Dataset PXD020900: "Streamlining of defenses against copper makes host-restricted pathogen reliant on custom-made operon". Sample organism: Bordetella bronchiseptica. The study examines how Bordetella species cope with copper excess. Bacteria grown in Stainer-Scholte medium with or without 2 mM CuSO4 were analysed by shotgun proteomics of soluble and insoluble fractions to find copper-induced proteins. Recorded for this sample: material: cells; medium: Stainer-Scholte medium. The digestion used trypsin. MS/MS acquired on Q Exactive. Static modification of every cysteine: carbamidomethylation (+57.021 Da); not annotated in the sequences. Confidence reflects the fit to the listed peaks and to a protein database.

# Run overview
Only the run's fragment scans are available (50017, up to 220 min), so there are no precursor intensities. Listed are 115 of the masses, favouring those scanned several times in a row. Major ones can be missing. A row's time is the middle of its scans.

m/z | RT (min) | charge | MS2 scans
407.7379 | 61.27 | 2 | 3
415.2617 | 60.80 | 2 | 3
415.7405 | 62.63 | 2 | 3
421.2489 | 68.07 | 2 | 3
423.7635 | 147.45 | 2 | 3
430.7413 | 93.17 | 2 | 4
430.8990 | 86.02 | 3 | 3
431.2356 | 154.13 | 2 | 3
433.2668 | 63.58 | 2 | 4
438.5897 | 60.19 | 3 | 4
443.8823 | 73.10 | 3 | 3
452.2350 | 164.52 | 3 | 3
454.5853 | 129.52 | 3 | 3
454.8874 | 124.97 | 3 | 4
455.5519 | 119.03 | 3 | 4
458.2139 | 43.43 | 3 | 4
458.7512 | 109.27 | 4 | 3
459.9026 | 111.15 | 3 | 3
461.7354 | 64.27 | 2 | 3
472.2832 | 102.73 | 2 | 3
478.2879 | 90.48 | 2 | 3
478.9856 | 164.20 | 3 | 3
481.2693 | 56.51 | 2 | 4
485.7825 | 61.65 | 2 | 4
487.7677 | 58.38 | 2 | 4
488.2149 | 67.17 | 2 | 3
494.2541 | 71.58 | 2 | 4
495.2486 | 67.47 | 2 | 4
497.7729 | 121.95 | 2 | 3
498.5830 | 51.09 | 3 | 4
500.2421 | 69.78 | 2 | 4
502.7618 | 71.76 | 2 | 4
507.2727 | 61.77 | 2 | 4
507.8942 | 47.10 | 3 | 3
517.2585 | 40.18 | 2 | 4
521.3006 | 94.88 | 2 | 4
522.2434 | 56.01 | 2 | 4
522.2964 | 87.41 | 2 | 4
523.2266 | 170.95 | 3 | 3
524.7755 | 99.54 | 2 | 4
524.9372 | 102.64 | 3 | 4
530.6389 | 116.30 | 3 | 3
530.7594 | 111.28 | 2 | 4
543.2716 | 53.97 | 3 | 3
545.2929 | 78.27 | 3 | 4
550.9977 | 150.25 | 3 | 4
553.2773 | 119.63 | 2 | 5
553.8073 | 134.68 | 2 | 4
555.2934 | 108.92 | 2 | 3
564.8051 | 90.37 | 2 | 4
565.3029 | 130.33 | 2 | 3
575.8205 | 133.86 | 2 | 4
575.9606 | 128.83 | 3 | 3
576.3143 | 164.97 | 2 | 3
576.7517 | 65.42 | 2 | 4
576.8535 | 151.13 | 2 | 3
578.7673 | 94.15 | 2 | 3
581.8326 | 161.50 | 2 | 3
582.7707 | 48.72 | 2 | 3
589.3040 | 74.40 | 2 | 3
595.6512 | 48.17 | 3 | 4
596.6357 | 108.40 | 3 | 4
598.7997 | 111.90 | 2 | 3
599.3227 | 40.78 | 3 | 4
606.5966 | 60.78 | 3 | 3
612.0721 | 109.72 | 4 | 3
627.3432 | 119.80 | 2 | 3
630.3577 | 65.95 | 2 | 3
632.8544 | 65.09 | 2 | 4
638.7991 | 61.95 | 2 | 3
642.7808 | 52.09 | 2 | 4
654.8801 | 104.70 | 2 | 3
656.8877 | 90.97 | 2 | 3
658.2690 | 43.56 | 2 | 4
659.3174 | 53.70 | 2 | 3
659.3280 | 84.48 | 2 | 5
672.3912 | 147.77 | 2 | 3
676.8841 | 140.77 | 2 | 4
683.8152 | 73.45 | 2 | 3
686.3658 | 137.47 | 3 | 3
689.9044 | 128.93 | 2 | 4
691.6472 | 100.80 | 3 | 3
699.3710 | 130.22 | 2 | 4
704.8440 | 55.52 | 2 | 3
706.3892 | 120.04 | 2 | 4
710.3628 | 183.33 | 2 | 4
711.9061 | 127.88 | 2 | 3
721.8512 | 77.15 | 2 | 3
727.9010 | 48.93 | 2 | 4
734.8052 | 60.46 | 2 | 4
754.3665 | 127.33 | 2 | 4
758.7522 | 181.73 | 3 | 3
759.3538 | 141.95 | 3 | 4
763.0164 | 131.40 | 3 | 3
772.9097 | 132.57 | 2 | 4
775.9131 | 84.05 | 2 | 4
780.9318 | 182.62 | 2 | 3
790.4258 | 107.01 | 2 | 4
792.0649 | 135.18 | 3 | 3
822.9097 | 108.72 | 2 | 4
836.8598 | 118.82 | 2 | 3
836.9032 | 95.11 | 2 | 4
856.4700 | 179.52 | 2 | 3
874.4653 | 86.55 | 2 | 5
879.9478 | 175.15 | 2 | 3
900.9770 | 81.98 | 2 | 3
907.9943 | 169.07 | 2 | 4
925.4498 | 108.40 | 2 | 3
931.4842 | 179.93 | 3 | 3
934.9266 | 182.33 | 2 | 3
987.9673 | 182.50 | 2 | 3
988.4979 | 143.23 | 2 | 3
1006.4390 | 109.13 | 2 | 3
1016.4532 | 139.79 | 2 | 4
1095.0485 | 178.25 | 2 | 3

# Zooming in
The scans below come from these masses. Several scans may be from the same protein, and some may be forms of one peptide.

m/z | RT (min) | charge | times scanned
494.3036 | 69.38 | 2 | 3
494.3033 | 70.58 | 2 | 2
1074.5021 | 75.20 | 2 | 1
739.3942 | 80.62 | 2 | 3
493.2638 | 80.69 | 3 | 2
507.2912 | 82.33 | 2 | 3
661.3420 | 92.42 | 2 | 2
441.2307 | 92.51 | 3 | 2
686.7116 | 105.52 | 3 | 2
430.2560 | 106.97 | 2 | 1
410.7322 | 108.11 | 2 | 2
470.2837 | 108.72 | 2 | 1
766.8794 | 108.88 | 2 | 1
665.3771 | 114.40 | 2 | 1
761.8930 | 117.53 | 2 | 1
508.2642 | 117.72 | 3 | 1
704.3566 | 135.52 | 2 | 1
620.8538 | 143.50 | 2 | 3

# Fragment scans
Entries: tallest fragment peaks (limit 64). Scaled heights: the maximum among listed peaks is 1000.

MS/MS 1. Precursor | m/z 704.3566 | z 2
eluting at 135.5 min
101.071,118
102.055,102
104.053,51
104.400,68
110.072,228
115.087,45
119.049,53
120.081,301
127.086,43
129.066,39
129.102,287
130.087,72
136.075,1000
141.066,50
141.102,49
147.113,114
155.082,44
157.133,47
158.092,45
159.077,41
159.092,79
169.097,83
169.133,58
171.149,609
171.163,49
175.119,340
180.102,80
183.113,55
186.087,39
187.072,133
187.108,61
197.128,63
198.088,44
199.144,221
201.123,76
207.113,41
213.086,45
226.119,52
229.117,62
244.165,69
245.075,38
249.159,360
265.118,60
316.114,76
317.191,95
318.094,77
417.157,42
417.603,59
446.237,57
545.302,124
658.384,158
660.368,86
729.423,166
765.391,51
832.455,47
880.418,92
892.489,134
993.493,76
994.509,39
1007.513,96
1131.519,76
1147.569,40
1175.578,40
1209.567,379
Peak annotations:
immonium Y	136.08
a2	171.15
y11	1209.57
y1	175.12
b2	199.14
y7	729.42
y6	658.38
y8	892.49
y5	545.30
immonium E	102.06
y9	1007.51
y3	317.19
int(VS-H2O)	169.10
int(SDD)	318.09
int(VE-CO)	201.12
int(VE)	229.12
int(VS)	187.11
y4	446.24
y1-NH3	158.09
int(VSDD)	417.16
Best candidate: VVSDDYAIVEAAR, very high, 99%

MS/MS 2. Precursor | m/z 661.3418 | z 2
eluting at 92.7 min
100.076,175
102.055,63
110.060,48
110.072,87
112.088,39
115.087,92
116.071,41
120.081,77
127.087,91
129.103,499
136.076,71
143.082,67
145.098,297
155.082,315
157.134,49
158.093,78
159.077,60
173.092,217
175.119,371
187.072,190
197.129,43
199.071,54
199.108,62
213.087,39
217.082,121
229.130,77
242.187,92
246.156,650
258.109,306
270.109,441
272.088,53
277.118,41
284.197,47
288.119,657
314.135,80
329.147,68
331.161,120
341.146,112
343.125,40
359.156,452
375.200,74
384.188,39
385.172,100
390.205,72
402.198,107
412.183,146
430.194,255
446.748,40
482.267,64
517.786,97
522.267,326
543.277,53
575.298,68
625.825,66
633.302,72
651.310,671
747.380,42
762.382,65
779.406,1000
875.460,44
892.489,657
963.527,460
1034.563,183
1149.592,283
Peak annotations:
y6	779.41
y5	651.31
b3	288.12
y7	892.49
y2	246.16
y8	963.53
b4	359.16
b3-H2O	270.11
y1	175.12
y4	522.27
b2-H2O	155.08
int(DAA)	258.11
a2	145.10
y10	1149.59
b5	430.19
b2	173.09
int(DA)	187.07
y9	1034.56
b5-H2O	412.18
int(TD)	217.08
a4	331.16
b4-H2O	341.15
a5	402.20
y9^2+	517.79
int(AA-CO)	115.09
int(LK)	242.19
y1-NH3	158.09
immonium F	120.08
y2-NH3	229.13
y3	375.20
y6^2+	390.21
y5-H2O	633.30
y10^2+	575.30
int(AA)	143.08
y11^2+	625.83
y6-NH3	762.38
y8^2+	482.27
immonium E	102.06
int(DA-CO)	159.08
int(TD-H2O)	199.07
b6	543.28
y7-NH3	875.46
int(EF)	277.12
y7^2+	446.75
immonium R-NH3	112.09
Best candidate: ATDAALKEFEAR, very high, 99%

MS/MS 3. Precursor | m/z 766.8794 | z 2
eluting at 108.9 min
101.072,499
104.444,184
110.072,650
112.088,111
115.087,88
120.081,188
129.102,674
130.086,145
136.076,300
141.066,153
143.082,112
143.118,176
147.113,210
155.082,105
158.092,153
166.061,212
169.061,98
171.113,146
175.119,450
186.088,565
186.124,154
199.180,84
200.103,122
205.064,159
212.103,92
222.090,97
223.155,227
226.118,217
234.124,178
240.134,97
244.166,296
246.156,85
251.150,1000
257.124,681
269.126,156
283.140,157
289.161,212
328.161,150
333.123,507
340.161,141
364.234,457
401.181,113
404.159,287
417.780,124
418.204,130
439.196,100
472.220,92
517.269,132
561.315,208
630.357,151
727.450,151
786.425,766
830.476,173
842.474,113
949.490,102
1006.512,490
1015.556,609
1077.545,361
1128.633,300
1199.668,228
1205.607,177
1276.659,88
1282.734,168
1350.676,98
Peak annotations:
y7	786.43
b3	257.12
b2	186.09
immonium Q	101.07
y9	1006.51
y1	175.12
y10	1077.55
immonium Y	136.08
y5	561.32
immonium F	120.08
y11	1205.61
a2	158.09
b4	328.16
immonium R-NH3	112.09
y8	949.49
b5-NH3	439.20
b2-NH3	169.06
y2	246.16
Best candidate: ANAAQAGYPQPAFAR, high, 90%

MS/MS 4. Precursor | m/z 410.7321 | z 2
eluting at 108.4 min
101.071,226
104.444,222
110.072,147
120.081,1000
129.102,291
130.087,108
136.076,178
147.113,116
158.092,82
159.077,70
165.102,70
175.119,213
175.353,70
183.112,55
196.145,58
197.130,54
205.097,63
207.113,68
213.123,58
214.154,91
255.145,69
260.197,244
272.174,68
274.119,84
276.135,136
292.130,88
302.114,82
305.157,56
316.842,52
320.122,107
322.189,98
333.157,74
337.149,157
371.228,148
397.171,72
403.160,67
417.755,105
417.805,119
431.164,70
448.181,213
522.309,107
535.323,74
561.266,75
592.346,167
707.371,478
Peak annotations: none made
Best candidate: unassigned

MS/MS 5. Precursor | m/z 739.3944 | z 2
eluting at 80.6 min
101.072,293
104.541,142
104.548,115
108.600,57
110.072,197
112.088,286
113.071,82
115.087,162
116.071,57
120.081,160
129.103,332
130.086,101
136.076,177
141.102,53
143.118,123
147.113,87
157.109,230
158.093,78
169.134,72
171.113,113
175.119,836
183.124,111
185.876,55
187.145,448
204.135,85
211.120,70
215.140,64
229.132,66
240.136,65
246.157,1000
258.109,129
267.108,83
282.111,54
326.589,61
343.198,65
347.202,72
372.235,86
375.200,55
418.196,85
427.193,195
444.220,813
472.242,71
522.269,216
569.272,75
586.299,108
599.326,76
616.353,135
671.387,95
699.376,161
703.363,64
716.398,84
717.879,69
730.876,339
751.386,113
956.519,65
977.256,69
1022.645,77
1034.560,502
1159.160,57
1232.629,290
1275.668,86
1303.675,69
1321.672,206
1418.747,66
Against scan 2, this peptide measures about 156.11 Da heavier. Recurring here: scan 2's y1, y2, y3, y4 and y9. Shifted by that mass: scan 2's b3 to 444.22 (b4 here), b5 to 586.30 (b6 here), b6 to 699.38 (b7 here).
Peak annotations:
y2	246.16
y1	175.12
b4	444.22
y9	1034.56
precursor-NH3^2+	730.88
b11	1232.63
immonium R-NH3	112.09
y1-H2O	157.11
y4	522.27
y12	1321.67
b4-NH3	427.19
b7	699.38
immonium F	120.08
int(DAA)	258.11
b6	586.30
a7	671.39
a12	1275.67
y1-NH3	158.09
b6-NH3	569.27
b2-NH3	211.12
b12	1303.68
y2-NH3	229.13
b9	956.52
y3	375.20
Best candidate: RATDAALKEFEAR, very high, 99%

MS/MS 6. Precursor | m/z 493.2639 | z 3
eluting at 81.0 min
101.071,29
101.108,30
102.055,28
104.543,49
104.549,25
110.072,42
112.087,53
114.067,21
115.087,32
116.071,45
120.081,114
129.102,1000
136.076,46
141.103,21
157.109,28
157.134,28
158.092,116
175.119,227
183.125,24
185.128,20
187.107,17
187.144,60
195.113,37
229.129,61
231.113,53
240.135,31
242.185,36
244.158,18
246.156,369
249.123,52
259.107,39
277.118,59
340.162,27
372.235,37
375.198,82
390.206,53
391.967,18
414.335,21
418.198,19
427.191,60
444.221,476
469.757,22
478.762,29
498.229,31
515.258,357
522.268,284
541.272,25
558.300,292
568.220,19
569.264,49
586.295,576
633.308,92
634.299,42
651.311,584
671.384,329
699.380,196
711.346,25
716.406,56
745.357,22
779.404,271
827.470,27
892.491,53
Same neutral mass as scan 5, in a different charge state and at about the same time. The peaks in common include scan 5's b4, b6, b7, y1, y2, y3 and y4.
Peak annotations:
y5	651.31
b6	586.30
b4	444.22
y2	246.16
b5	515.26
a7	671.38
a6	558.30
y4	522.27
y6	779.40
y1	175.12
b7	699.38
y1-NH3	158.09
immonium F	120.08
y3	375.20
y2-NH3	229.13
b4-NH3	427.19
int(EF)	277.12
y7	892.49
y6^2+	390.21
immonium R-NH3	112.09
int(EF-CO)	249.12
b6-NH3	569.26
int(EF-H2O)	259.11
int(LK)	242.19
b5-NH3	498.23
immonium K	101.11
b9^2+	478.76
y1-H2O	157.11
immonium E	102.06
int(AL-CO)	157.13
b8	827.47
b9-H2O^2+	469.76
int(AL)	185.13
Best candidate: RATDAALKEFEAR, very high, 99%

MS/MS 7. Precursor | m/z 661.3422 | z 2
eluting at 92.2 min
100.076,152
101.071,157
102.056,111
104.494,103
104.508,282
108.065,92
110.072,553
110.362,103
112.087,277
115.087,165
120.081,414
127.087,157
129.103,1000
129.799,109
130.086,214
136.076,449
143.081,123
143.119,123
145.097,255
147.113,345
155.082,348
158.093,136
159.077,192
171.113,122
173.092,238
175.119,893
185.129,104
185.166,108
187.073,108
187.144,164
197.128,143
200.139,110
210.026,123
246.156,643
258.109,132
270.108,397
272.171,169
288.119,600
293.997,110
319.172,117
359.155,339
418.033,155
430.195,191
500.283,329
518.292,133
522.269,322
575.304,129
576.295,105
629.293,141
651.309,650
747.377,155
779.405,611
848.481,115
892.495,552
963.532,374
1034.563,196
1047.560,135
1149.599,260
Same precursor as scan 2. The peaks in common include scan 2's y4, y5, y6, y7, y8, y9, y10 and y10^2+.
Peak annotations:
y1	175.12
y5	651.31
y2	246.16
y6	779.41
b3	288.12
y7	892.50
immonium F	120.08
b3-H2O	270.11
y8	963.53
b2-H2O	155.08
b4	359.16
y4	522.27
immonium R-NH3	112.09
y10	1149.60
a2	145.10
b2	173.09
y9	1034.56
int(DA-CO)	159.08
b5	430.20
int(AA-CO)	115.09
y1-NH3	158.09
int(DAA)	258.11
y10^2+	575.30
int(AA)	143.08
immonium E	102.06
int(DA)	187.07
int(AL)	185.13
Best candidate: ATDAALKEFEAR, very high, 99%

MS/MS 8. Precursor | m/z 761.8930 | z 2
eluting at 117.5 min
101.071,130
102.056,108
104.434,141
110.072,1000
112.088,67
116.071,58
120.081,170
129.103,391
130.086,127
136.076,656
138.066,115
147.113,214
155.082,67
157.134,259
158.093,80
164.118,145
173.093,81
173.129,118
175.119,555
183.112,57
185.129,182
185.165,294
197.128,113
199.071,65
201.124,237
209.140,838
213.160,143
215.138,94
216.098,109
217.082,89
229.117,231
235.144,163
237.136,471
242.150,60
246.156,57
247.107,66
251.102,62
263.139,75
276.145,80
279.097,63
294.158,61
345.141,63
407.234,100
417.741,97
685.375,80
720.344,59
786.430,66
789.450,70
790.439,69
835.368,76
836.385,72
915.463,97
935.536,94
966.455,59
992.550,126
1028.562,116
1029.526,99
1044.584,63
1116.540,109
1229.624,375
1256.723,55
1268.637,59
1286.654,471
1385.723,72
Peak annotations:
immonium H	110.07
a2	209.14
y1	175.12
b2	237.14
y12	1286.65
y11	1229.62
int(LS)	201.12
int(LS-CO)	173.13
y10	1116.54
immonium E	102.06
b4	407.23
y9	1029.53
y8	915.46
b3-H2O	276.15
y1-NH3	158.09
y6	685.38
y13	1385.72
immonium R-NH3	112.09
y7	786.43
int(NET)	345.14
b3	294.16
b7-NH3	720.34
y12-H2O	1268.64
y2	246.16
int(LS-H2O)	183.11
Best candidate: HVGLSNETPWGVAR, very high, 99%

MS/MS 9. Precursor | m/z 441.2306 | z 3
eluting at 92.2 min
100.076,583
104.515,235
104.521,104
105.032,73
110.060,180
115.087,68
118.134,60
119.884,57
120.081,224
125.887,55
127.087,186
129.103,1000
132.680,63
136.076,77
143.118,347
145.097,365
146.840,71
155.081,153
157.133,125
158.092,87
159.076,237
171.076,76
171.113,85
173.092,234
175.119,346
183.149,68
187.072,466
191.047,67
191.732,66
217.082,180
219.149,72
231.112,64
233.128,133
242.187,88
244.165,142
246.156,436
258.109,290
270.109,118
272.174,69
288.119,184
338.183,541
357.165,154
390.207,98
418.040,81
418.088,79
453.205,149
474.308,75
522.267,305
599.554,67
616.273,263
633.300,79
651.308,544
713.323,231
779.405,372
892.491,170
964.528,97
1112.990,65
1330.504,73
The same neutral mass as scan 7, at another charge and at about the same time. Recurring here: scan 7's b2, b3, y1, y2, y4, y5, y6 and y7.
Peak annotations:
y5	651.31
y2	246.16
y6	779.41
a2	145.10
y1	175.12
y4	522.27
int(DAA)	258.11
b2	173.09
immonium F	120.08
b3	288.12
y7	892.49
b2-H2O	155.08
b3-H2O	270.11
y6^2+	390.21
y1-NH3	158.09
y5-H2O	633.30
Best candidate: ATDAALKEFEAR, very high, 99%

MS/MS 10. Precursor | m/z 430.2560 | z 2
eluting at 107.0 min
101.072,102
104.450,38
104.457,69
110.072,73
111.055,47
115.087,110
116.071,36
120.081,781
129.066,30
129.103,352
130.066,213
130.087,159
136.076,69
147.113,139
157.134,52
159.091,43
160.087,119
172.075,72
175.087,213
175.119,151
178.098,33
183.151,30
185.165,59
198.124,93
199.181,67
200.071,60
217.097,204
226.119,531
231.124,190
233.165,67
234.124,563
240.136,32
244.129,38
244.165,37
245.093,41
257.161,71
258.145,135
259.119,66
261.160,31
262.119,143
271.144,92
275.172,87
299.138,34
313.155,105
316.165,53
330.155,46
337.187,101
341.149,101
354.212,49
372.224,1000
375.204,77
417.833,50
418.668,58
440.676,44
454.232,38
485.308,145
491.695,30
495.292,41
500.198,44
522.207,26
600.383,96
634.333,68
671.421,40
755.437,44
Peak annotations:
y3	372.22
immonium F	120.08
a2	234.12
int(PQ)	226.12
y1-H2O	129.10
y1-NH3	130.09
y4	485.31
b2	262.12
y1	147.11
y2-NH3	258.15
immonium Q	101.07
int(PQ-CO)	198.12
y2	275.17
b3	375.20
y2-H2O	257.16
int(FL-CO)	233.17
y3-H2O	354.21
b2-NH3	245.09
int(FL)	261.16
Best candidate: NFLIPQK, very high, 99%

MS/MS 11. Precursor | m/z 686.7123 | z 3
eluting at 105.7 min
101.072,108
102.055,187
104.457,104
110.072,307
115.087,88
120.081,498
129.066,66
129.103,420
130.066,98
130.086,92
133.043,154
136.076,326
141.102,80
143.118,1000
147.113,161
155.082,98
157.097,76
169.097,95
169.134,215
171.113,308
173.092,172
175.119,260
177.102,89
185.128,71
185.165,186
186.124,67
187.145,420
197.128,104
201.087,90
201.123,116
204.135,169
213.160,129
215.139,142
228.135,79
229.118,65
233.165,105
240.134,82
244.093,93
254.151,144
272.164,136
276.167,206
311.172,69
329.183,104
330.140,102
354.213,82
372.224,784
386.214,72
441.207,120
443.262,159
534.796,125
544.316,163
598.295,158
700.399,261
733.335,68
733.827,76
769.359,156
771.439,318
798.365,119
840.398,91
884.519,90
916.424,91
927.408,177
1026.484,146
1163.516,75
Peak annotations:
a2	143.12
immonium Y	136.08
b2	171.11
y1	175.12
immonium E	102.06
Best candidate: VANLGNLGEVVRVRDGYAR, very low, 30%
Probably co-isolated: VLDQFGNPDNPR (2+, m/z 686.34): b2 213.16, y3 386.21, y5 598.30, y7 769.36, y8 916.42

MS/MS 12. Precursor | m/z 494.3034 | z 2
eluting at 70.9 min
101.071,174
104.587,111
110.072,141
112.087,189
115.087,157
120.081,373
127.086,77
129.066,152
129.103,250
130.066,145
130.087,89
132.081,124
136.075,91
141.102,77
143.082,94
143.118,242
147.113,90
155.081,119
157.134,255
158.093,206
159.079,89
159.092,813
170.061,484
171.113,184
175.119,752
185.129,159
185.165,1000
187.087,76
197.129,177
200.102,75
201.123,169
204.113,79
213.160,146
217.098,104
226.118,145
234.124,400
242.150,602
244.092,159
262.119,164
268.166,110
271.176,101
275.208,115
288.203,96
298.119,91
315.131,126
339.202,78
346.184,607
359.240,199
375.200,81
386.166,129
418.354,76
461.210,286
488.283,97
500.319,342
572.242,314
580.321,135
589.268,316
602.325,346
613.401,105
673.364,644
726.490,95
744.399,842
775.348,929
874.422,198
Against scan 10, this peptide measures about 128.09 Da heavier. Recurring here: scan 10's b2, b3 and y1. Shifted by that mass: that scan's y3 to 500.32 (y4 here), y4 to 613.40 (y5 here).
Peak annotations:
y4-NH3^2+	242.15
a2	234.12
immonium F	120.08
y4	500.32
y1-H2O	129.10
immonium Q	101.07
b2	262.12
y2	275.21
y5	613.40
b4	488.28
y6	726.49
y1	147.11
y1-NH3	130.09
b3	375.20
Best candidate: NFLIPQKK, very high, 99%
Probably co-isolated: AGLAANEAIR (2+, m/z 493.28): b2 129.07, y1 175.12, y2 288.20, y3 359.24, y5 602.33, y6 673.36, y7 744.40

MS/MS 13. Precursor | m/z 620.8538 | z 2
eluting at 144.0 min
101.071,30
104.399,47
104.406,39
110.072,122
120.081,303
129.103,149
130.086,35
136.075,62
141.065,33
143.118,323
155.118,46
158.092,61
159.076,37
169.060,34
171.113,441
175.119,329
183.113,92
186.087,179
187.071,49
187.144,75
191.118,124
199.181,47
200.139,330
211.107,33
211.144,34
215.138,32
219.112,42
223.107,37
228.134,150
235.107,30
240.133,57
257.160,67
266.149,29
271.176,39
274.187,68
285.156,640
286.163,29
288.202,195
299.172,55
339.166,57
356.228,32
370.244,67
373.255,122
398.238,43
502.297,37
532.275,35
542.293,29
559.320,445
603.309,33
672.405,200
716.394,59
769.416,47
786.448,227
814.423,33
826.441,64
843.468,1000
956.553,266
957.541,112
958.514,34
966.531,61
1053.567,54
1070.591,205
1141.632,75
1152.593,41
Peak annotations:
y8	843.47
b3	285.16
y5	559.32
b2	171.11
int(NL-CO)	200.14
y1	175.12
a2	143.12
y9	956.55
y7	786.45
y10	1070.59
y6	672.41
int(AN)	186.09
int(NL)	228.13
y3	373.26
y11	1141.63
y2	274.19
a3	257.16
a4	370.24
y8-NH3	826.44
y1-NH3	158.09
int(ANL)	299.17
y10-NH3	1053.57
int(GE)	187.07
y7-NH3	769.42
b4	398.24
int(GE-CO)	159.08
y4	502.30
int(GE-H2O)	169.06
y3-NH3	356.23
y5-NH3	542.29
Best candidate: VANLGNLGEVVR, very high, 99%

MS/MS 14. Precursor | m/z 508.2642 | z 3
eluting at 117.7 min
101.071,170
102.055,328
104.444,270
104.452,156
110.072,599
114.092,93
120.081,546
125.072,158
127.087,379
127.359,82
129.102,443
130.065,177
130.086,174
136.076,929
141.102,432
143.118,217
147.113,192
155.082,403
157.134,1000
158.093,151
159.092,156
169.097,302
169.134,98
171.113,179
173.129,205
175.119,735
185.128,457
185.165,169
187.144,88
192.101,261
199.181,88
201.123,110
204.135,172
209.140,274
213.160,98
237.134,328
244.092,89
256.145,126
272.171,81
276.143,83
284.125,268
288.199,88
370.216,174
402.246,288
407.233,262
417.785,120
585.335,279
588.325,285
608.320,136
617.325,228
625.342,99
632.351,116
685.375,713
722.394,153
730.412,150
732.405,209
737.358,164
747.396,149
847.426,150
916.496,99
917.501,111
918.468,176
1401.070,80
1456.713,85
Same neutral mass as scan 8, at another charge and at about the same time. Shared peaks include scan 8's b2, b4, y1 and y6.
Peak annotations:
y1	175.12
y6	685.38
immonium H	110.07
b2	237.13
immonium E	102.06
y4	402.25
y5	588.33
a2	209.14
b4	407.23
b7	737.36
immonium W	159.09
y1-NH3	158.09
b6	608.32
b3-H2O	276.14
Best candidate: HVGLSNETPWGVAR, very high, 99%

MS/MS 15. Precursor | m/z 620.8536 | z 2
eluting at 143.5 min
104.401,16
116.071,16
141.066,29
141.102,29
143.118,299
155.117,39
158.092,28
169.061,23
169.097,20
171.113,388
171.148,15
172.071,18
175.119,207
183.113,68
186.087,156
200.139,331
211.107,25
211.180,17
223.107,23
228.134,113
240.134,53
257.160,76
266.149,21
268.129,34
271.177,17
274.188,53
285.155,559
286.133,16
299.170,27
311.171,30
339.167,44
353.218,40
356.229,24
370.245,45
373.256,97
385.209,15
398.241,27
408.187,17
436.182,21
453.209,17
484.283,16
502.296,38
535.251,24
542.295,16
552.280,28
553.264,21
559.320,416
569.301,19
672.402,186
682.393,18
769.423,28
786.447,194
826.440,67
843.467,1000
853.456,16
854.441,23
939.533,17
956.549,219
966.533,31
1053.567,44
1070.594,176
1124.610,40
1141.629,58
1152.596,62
The same precursor as scan 13. The peaks in common include that scan's y4, y5, y6, y7, y8, y9, y10 and y11.
Peak annotations:
y8	843.47
b3	285.16
y5	559.32
b2	171.11
int(NL-CO)	200.14
a2	143.12
y9	956.55
y1	175.12
y7	786.45
y6	672.40
y10	1070.59
int(AN)	186.09
int(NL)	228.13
y3	373.26
a3	257.16
y8-NH3	826.44
y11	1141.63
y2	274.19
a4	370.25
y10-NH3	1053.57
y11-NH3	1124.61
y4	502.30
b3-NH3	268.13
y7-NH3	769.42
y1-NH3	158.09
b6-NH3	552.28
int(ANL)	299.17
b4	398.24
y3-NH3	356.23
b6	569.30
int(GN)	172.07
b7	682.39
y9-NH3	939.53
y4-H2O	484.28
y5-NH3	542.30
int(GEVV)	385.21
Best candidate: VANLGNLGEVVR, very high, 99%

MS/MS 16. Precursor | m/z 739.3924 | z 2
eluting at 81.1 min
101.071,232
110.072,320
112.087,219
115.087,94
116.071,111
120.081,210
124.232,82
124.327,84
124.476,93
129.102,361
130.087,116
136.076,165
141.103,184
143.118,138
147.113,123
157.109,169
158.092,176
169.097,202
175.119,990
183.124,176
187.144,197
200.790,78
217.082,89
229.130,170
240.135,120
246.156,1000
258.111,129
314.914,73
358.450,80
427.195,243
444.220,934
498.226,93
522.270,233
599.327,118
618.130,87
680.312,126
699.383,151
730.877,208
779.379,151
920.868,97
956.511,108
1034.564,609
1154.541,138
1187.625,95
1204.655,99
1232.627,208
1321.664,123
Same neutral mass as scan 6, in a different charge state and at about the same time. Shared peaks include that scan's b4, b7, y1, y2 and y4.
Peak annotations:
y2	246.16
y1	175.12
b4	444.22
y9	1034.56
b4-NH3	427.20
y4	522.27
immonium R-NH3	112.09
immonium F	120.08
b11	1232.63
precursor-NH3^2+	730.88
y1-NH3	158.09
y2-NH3	229.13
y1-H2O	157.11
b7	699.38
int(DAA)	258.11
y12	1321.66
b9	956.51
b5-NH3	498.23
int(TD)	217.08
Best candidate: RATDAALKEFEAR, very high, 99%

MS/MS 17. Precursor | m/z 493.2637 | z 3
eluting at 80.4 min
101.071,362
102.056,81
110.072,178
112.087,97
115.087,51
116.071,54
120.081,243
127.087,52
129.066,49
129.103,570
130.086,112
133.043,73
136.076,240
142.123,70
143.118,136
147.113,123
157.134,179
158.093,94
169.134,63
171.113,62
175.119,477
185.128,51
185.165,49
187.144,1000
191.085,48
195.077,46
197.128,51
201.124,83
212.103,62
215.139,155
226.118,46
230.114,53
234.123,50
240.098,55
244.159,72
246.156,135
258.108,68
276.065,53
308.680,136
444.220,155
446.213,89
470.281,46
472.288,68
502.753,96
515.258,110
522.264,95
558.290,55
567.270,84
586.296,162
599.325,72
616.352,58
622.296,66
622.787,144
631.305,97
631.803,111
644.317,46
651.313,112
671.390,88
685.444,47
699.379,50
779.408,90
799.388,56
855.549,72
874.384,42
The same precursor as scan 6. Recurring here: scan 6's b5, b6, b7, y1, y2, y4, y5 and y6.
Peak annotations:
y1	175.12
immonium F	120.08
b6	586.30
b4	444.22
y2	246.16
y5	651.31
b5	515.26
immonium R-NH3	112.09
y4	522.26
y1-NH3	158.09
y6	779.41
immonium E	102.06
int(DAA)	258.11
b7	699.38
Best candidate: RATDAALKEFEAR, very high, 99%

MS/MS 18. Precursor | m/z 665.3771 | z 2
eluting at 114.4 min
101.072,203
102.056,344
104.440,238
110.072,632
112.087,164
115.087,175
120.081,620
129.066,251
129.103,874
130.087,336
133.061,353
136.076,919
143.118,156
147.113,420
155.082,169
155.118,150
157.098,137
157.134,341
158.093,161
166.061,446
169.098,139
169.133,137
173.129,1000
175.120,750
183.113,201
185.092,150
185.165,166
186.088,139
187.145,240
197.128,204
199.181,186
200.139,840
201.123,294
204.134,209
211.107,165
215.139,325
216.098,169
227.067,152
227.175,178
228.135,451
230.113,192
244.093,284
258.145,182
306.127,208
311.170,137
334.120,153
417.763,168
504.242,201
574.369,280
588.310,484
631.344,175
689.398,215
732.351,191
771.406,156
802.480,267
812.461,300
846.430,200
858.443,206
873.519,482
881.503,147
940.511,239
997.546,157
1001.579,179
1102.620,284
Peak annotations:
a2	200.14
y1	175.12
y8	873.52
b2	228.14
y10	1102.62
y5	574.37
y7	802.48
y6	689.40
immonium Q	101.07
y9	1001.58
b2-NH3	211.11
immonium R-NH3	112.09
y1-NH3	158.09
b3-H2O	311.17
Best candidate: NLTQALDASLKR, very high, 99%

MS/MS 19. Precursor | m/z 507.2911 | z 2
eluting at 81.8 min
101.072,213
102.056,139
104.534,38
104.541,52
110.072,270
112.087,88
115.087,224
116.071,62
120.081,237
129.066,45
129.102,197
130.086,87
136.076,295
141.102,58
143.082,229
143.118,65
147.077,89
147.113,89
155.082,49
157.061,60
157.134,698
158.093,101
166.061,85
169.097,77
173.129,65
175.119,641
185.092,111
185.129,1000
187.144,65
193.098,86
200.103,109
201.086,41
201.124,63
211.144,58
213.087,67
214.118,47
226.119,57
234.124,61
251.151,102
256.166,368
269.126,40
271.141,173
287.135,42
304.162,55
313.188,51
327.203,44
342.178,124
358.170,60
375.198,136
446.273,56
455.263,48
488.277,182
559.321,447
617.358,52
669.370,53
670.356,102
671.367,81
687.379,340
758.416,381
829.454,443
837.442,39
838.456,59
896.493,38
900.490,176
Peak annotations:
b2	185.13
a2	157.13
y1	175.12
y5	559.32
y8	829.45
y7	758.42
b3	256.17
y6	687.38
int(AA)	143.08
int(AA-CO)	115.09
immonium Q	101.07
y9	900.49
int(AAQ)	271.14
immonium E	102.06
y3	375.20
int(AAAQ)	342.18
int(AQ)	200.10
y6-NH3	670.36
y1-NH3	158.09
immonium R-NH3	112.09
y3-NH3	358.17
y2	304.16
y6-H2O	669.37
int(QAL)	313.19
b5	455.26
int(AAA)	214.12
b4	327.20
y2-NH3	287.14
int(AE)	201.09
Best candidate: LAAAQALAER, very high, 99%

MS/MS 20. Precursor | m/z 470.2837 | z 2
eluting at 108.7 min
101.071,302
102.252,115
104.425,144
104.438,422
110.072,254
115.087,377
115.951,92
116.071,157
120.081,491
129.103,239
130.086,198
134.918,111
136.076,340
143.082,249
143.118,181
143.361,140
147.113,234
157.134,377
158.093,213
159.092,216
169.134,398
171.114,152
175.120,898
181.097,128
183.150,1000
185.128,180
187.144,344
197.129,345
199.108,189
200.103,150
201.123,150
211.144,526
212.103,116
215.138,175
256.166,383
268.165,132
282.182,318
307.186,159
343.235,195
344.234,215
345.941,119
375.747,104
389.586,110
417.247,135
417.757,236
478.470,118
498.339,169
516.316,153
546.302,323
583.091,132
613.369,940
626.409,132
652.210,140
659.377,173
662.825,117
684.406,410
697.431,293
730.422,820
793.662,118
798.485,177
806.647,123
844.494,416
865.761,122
Peak annotations:
y5	613.37
y1	175.12
y6	684.41
b3	256.17
a2	115.09
int(LAP)	282.18
b2	143.08
y1-NH3	158.09
y5^2+	307.19
y4	516.32
y3	417.25
int(APV)	268.17
Best candidate: AALAPVLER, very high, 99%

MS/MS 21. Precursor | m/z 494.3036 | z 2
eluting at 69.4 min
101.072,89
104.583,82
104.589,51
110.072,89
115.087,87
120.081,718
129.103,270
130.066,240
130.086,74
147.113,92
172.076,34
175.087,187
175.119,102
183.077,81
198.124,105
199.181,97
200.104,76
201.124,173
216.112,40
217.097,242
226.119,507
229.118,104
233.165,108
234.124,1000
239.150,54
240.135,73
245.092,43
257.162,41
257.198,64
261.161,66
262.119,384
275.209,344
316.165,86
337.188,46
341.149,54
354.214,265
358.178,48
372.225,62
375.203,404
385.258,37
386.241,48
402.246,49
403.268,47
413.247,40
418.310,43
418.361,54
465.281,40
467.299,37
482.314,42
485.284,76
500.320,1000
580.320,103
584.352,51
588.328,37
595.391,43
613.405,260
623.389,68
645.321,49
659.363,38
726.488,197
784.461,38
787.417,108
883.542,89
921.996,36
Same precursor as scan 12. The peaks in common include that scan's b2, b3, y1, y2, y4, y5 and y6.
Peak annotations:
a2	234.12
y4	500.32
immonium F	120.08
int(PQ)	226.12
b3	375.20
b2	262.12
y2	275.21
y1-H2O	129.10
int(PQK)	354.21
y5	613.41
y6	726.49
int(FL-CO)	233.17
int(PQ-CO)	198.12
y1	147.11
immonium Q	101.07
y1-NH3	130.09
int(FL)	261.16
y2-H2O	257.20
y3-NH3	386.24
b3-NH3	358.18
y3	403.27
b2-NH3	245.09
y4-H2O	482.31
int(QK)	257.16
int(IPQK)	467.30
y3-H2O	385.26
Best candidate: NFLIPQKK, very high, 99%

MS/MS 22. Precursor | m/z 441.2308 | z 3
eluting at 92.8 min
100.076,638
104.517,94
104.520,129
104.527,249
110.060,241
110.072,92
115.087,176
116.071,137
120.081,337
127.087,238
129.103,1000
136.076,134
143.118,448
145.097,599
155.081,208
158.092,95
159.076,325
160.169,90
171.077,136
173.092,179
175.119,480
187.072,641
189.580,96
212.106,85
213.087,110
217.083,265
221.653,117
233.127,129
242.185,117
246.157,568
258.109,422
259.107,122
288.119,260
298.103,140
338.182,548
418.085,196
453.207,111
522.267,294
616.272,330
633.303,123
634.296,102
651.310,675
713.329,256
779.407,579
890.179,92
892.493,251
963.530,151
Same precursor as scan 9. The peaks in common include scan 9's b2, b3, y1, y2, y4, y5, y6 and y7.
Peak annotations:
y5	651.31
a2	145.10
y6	779.41
y2	246.16
y1	175.12
int(DAA)	258.11
immonium F	120.08
y4	522.27
b3	288.12
y7	892.49
b2-H2O	155.08
b2	173.09
y8	963.53
y5-H2O	633.30
y1-NH3	158.09
Best candidate: ATDAALKEFEAR, very high, 99%

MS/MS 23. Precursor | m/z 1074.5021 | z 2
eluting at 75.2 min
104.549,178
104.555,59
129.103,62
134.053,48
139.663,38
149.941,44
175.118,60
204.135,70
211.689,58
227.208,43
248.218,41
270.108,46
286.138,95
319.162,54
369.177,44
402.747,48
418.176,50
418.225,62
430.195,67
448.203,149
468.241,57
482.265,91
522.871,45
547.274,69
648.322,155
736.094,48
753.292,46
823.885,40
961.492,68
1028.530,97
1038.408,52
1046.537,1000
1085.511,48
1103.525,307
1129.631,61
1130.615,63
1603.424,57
Peak annotations: none made
Best candidate: no confident match

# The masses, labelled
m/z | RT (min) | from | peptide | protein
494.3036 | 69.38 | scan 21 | NFLIPQKK | rplI
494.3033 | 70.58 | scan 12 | NFLIPQKK | rplI
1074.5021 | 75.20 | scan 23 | unknown | -
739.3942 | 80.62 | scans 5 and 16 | RATDAALKEFEAR | rplI
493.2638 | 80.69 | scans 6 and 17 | RATDAALKEFEAR | rplI
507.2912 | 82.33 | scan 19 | LAAAQALAER | rplI
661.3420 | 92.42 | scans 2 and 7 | ATDAALKEFEAR | rplI
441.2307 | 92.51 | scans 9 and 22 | ATDAALKEFEAR | rplI
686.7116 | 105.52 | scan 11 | VANLGNLGEVVRVRDGYAR (only a guess) | rplI, if the peptide is right
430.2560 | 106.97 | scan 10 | NFLIPQK | rplI
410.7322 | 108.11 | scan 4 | unknown | -
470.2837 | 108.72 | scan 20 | AALAPVLER | Acyltransferase (A0A0H3LHT2)
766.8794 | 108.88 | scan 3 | ANAAQAGYPQPAFAR | Acyltransferase (A0A0H3LHT2)
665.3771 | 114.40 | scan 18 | NLTQALDASLKR | Oxidoreductase, aldo/keto reductase family protein (A0ABR4RA30)
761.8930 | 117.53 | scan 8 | HVGLSNETPWGVAR | Oxidoreductase, aldo/keto reductase family protein (A0ABR4RA30)
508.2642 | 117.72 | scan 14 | HVGLSNETPWGVAR | Oxidoreductase, aldo/keto reductase family protein (A0ABR4RA30)
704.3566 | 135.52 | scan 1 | VVSDDYAIVEAAR | Acyltransferase (A0A0H3LHT2)
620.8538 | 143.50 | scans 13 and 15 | VANLGNLGEVVR | rplI

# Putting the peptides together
- Scans 1, 3 and 20: 3 peptides of Acyltransferase (BB0194, A0A0H3LHT2). These scans cover residues 41-55, 82-94 and 133-141 of its 288 residues.
- Scans 2, 5, 6, 7, 9, 10, 12, 13, 15, 16, 17, 19, 21 and 22: 6 peptides of Large ribosomal subunit protein bL9 (rplI, Q7WL32). These scans cover residues 9-20, 28-35, 38-50 and 62-71 of its 151 residues. Scan 11 may belong here too.
- Scans 8, 14 and 18: 2 peptides of Oxidoreductase, aldo/keto reductase family protein (L490_3295, A0ABR4RA30). These scans cover residues 112-123 and 178-191 of its 349 residues.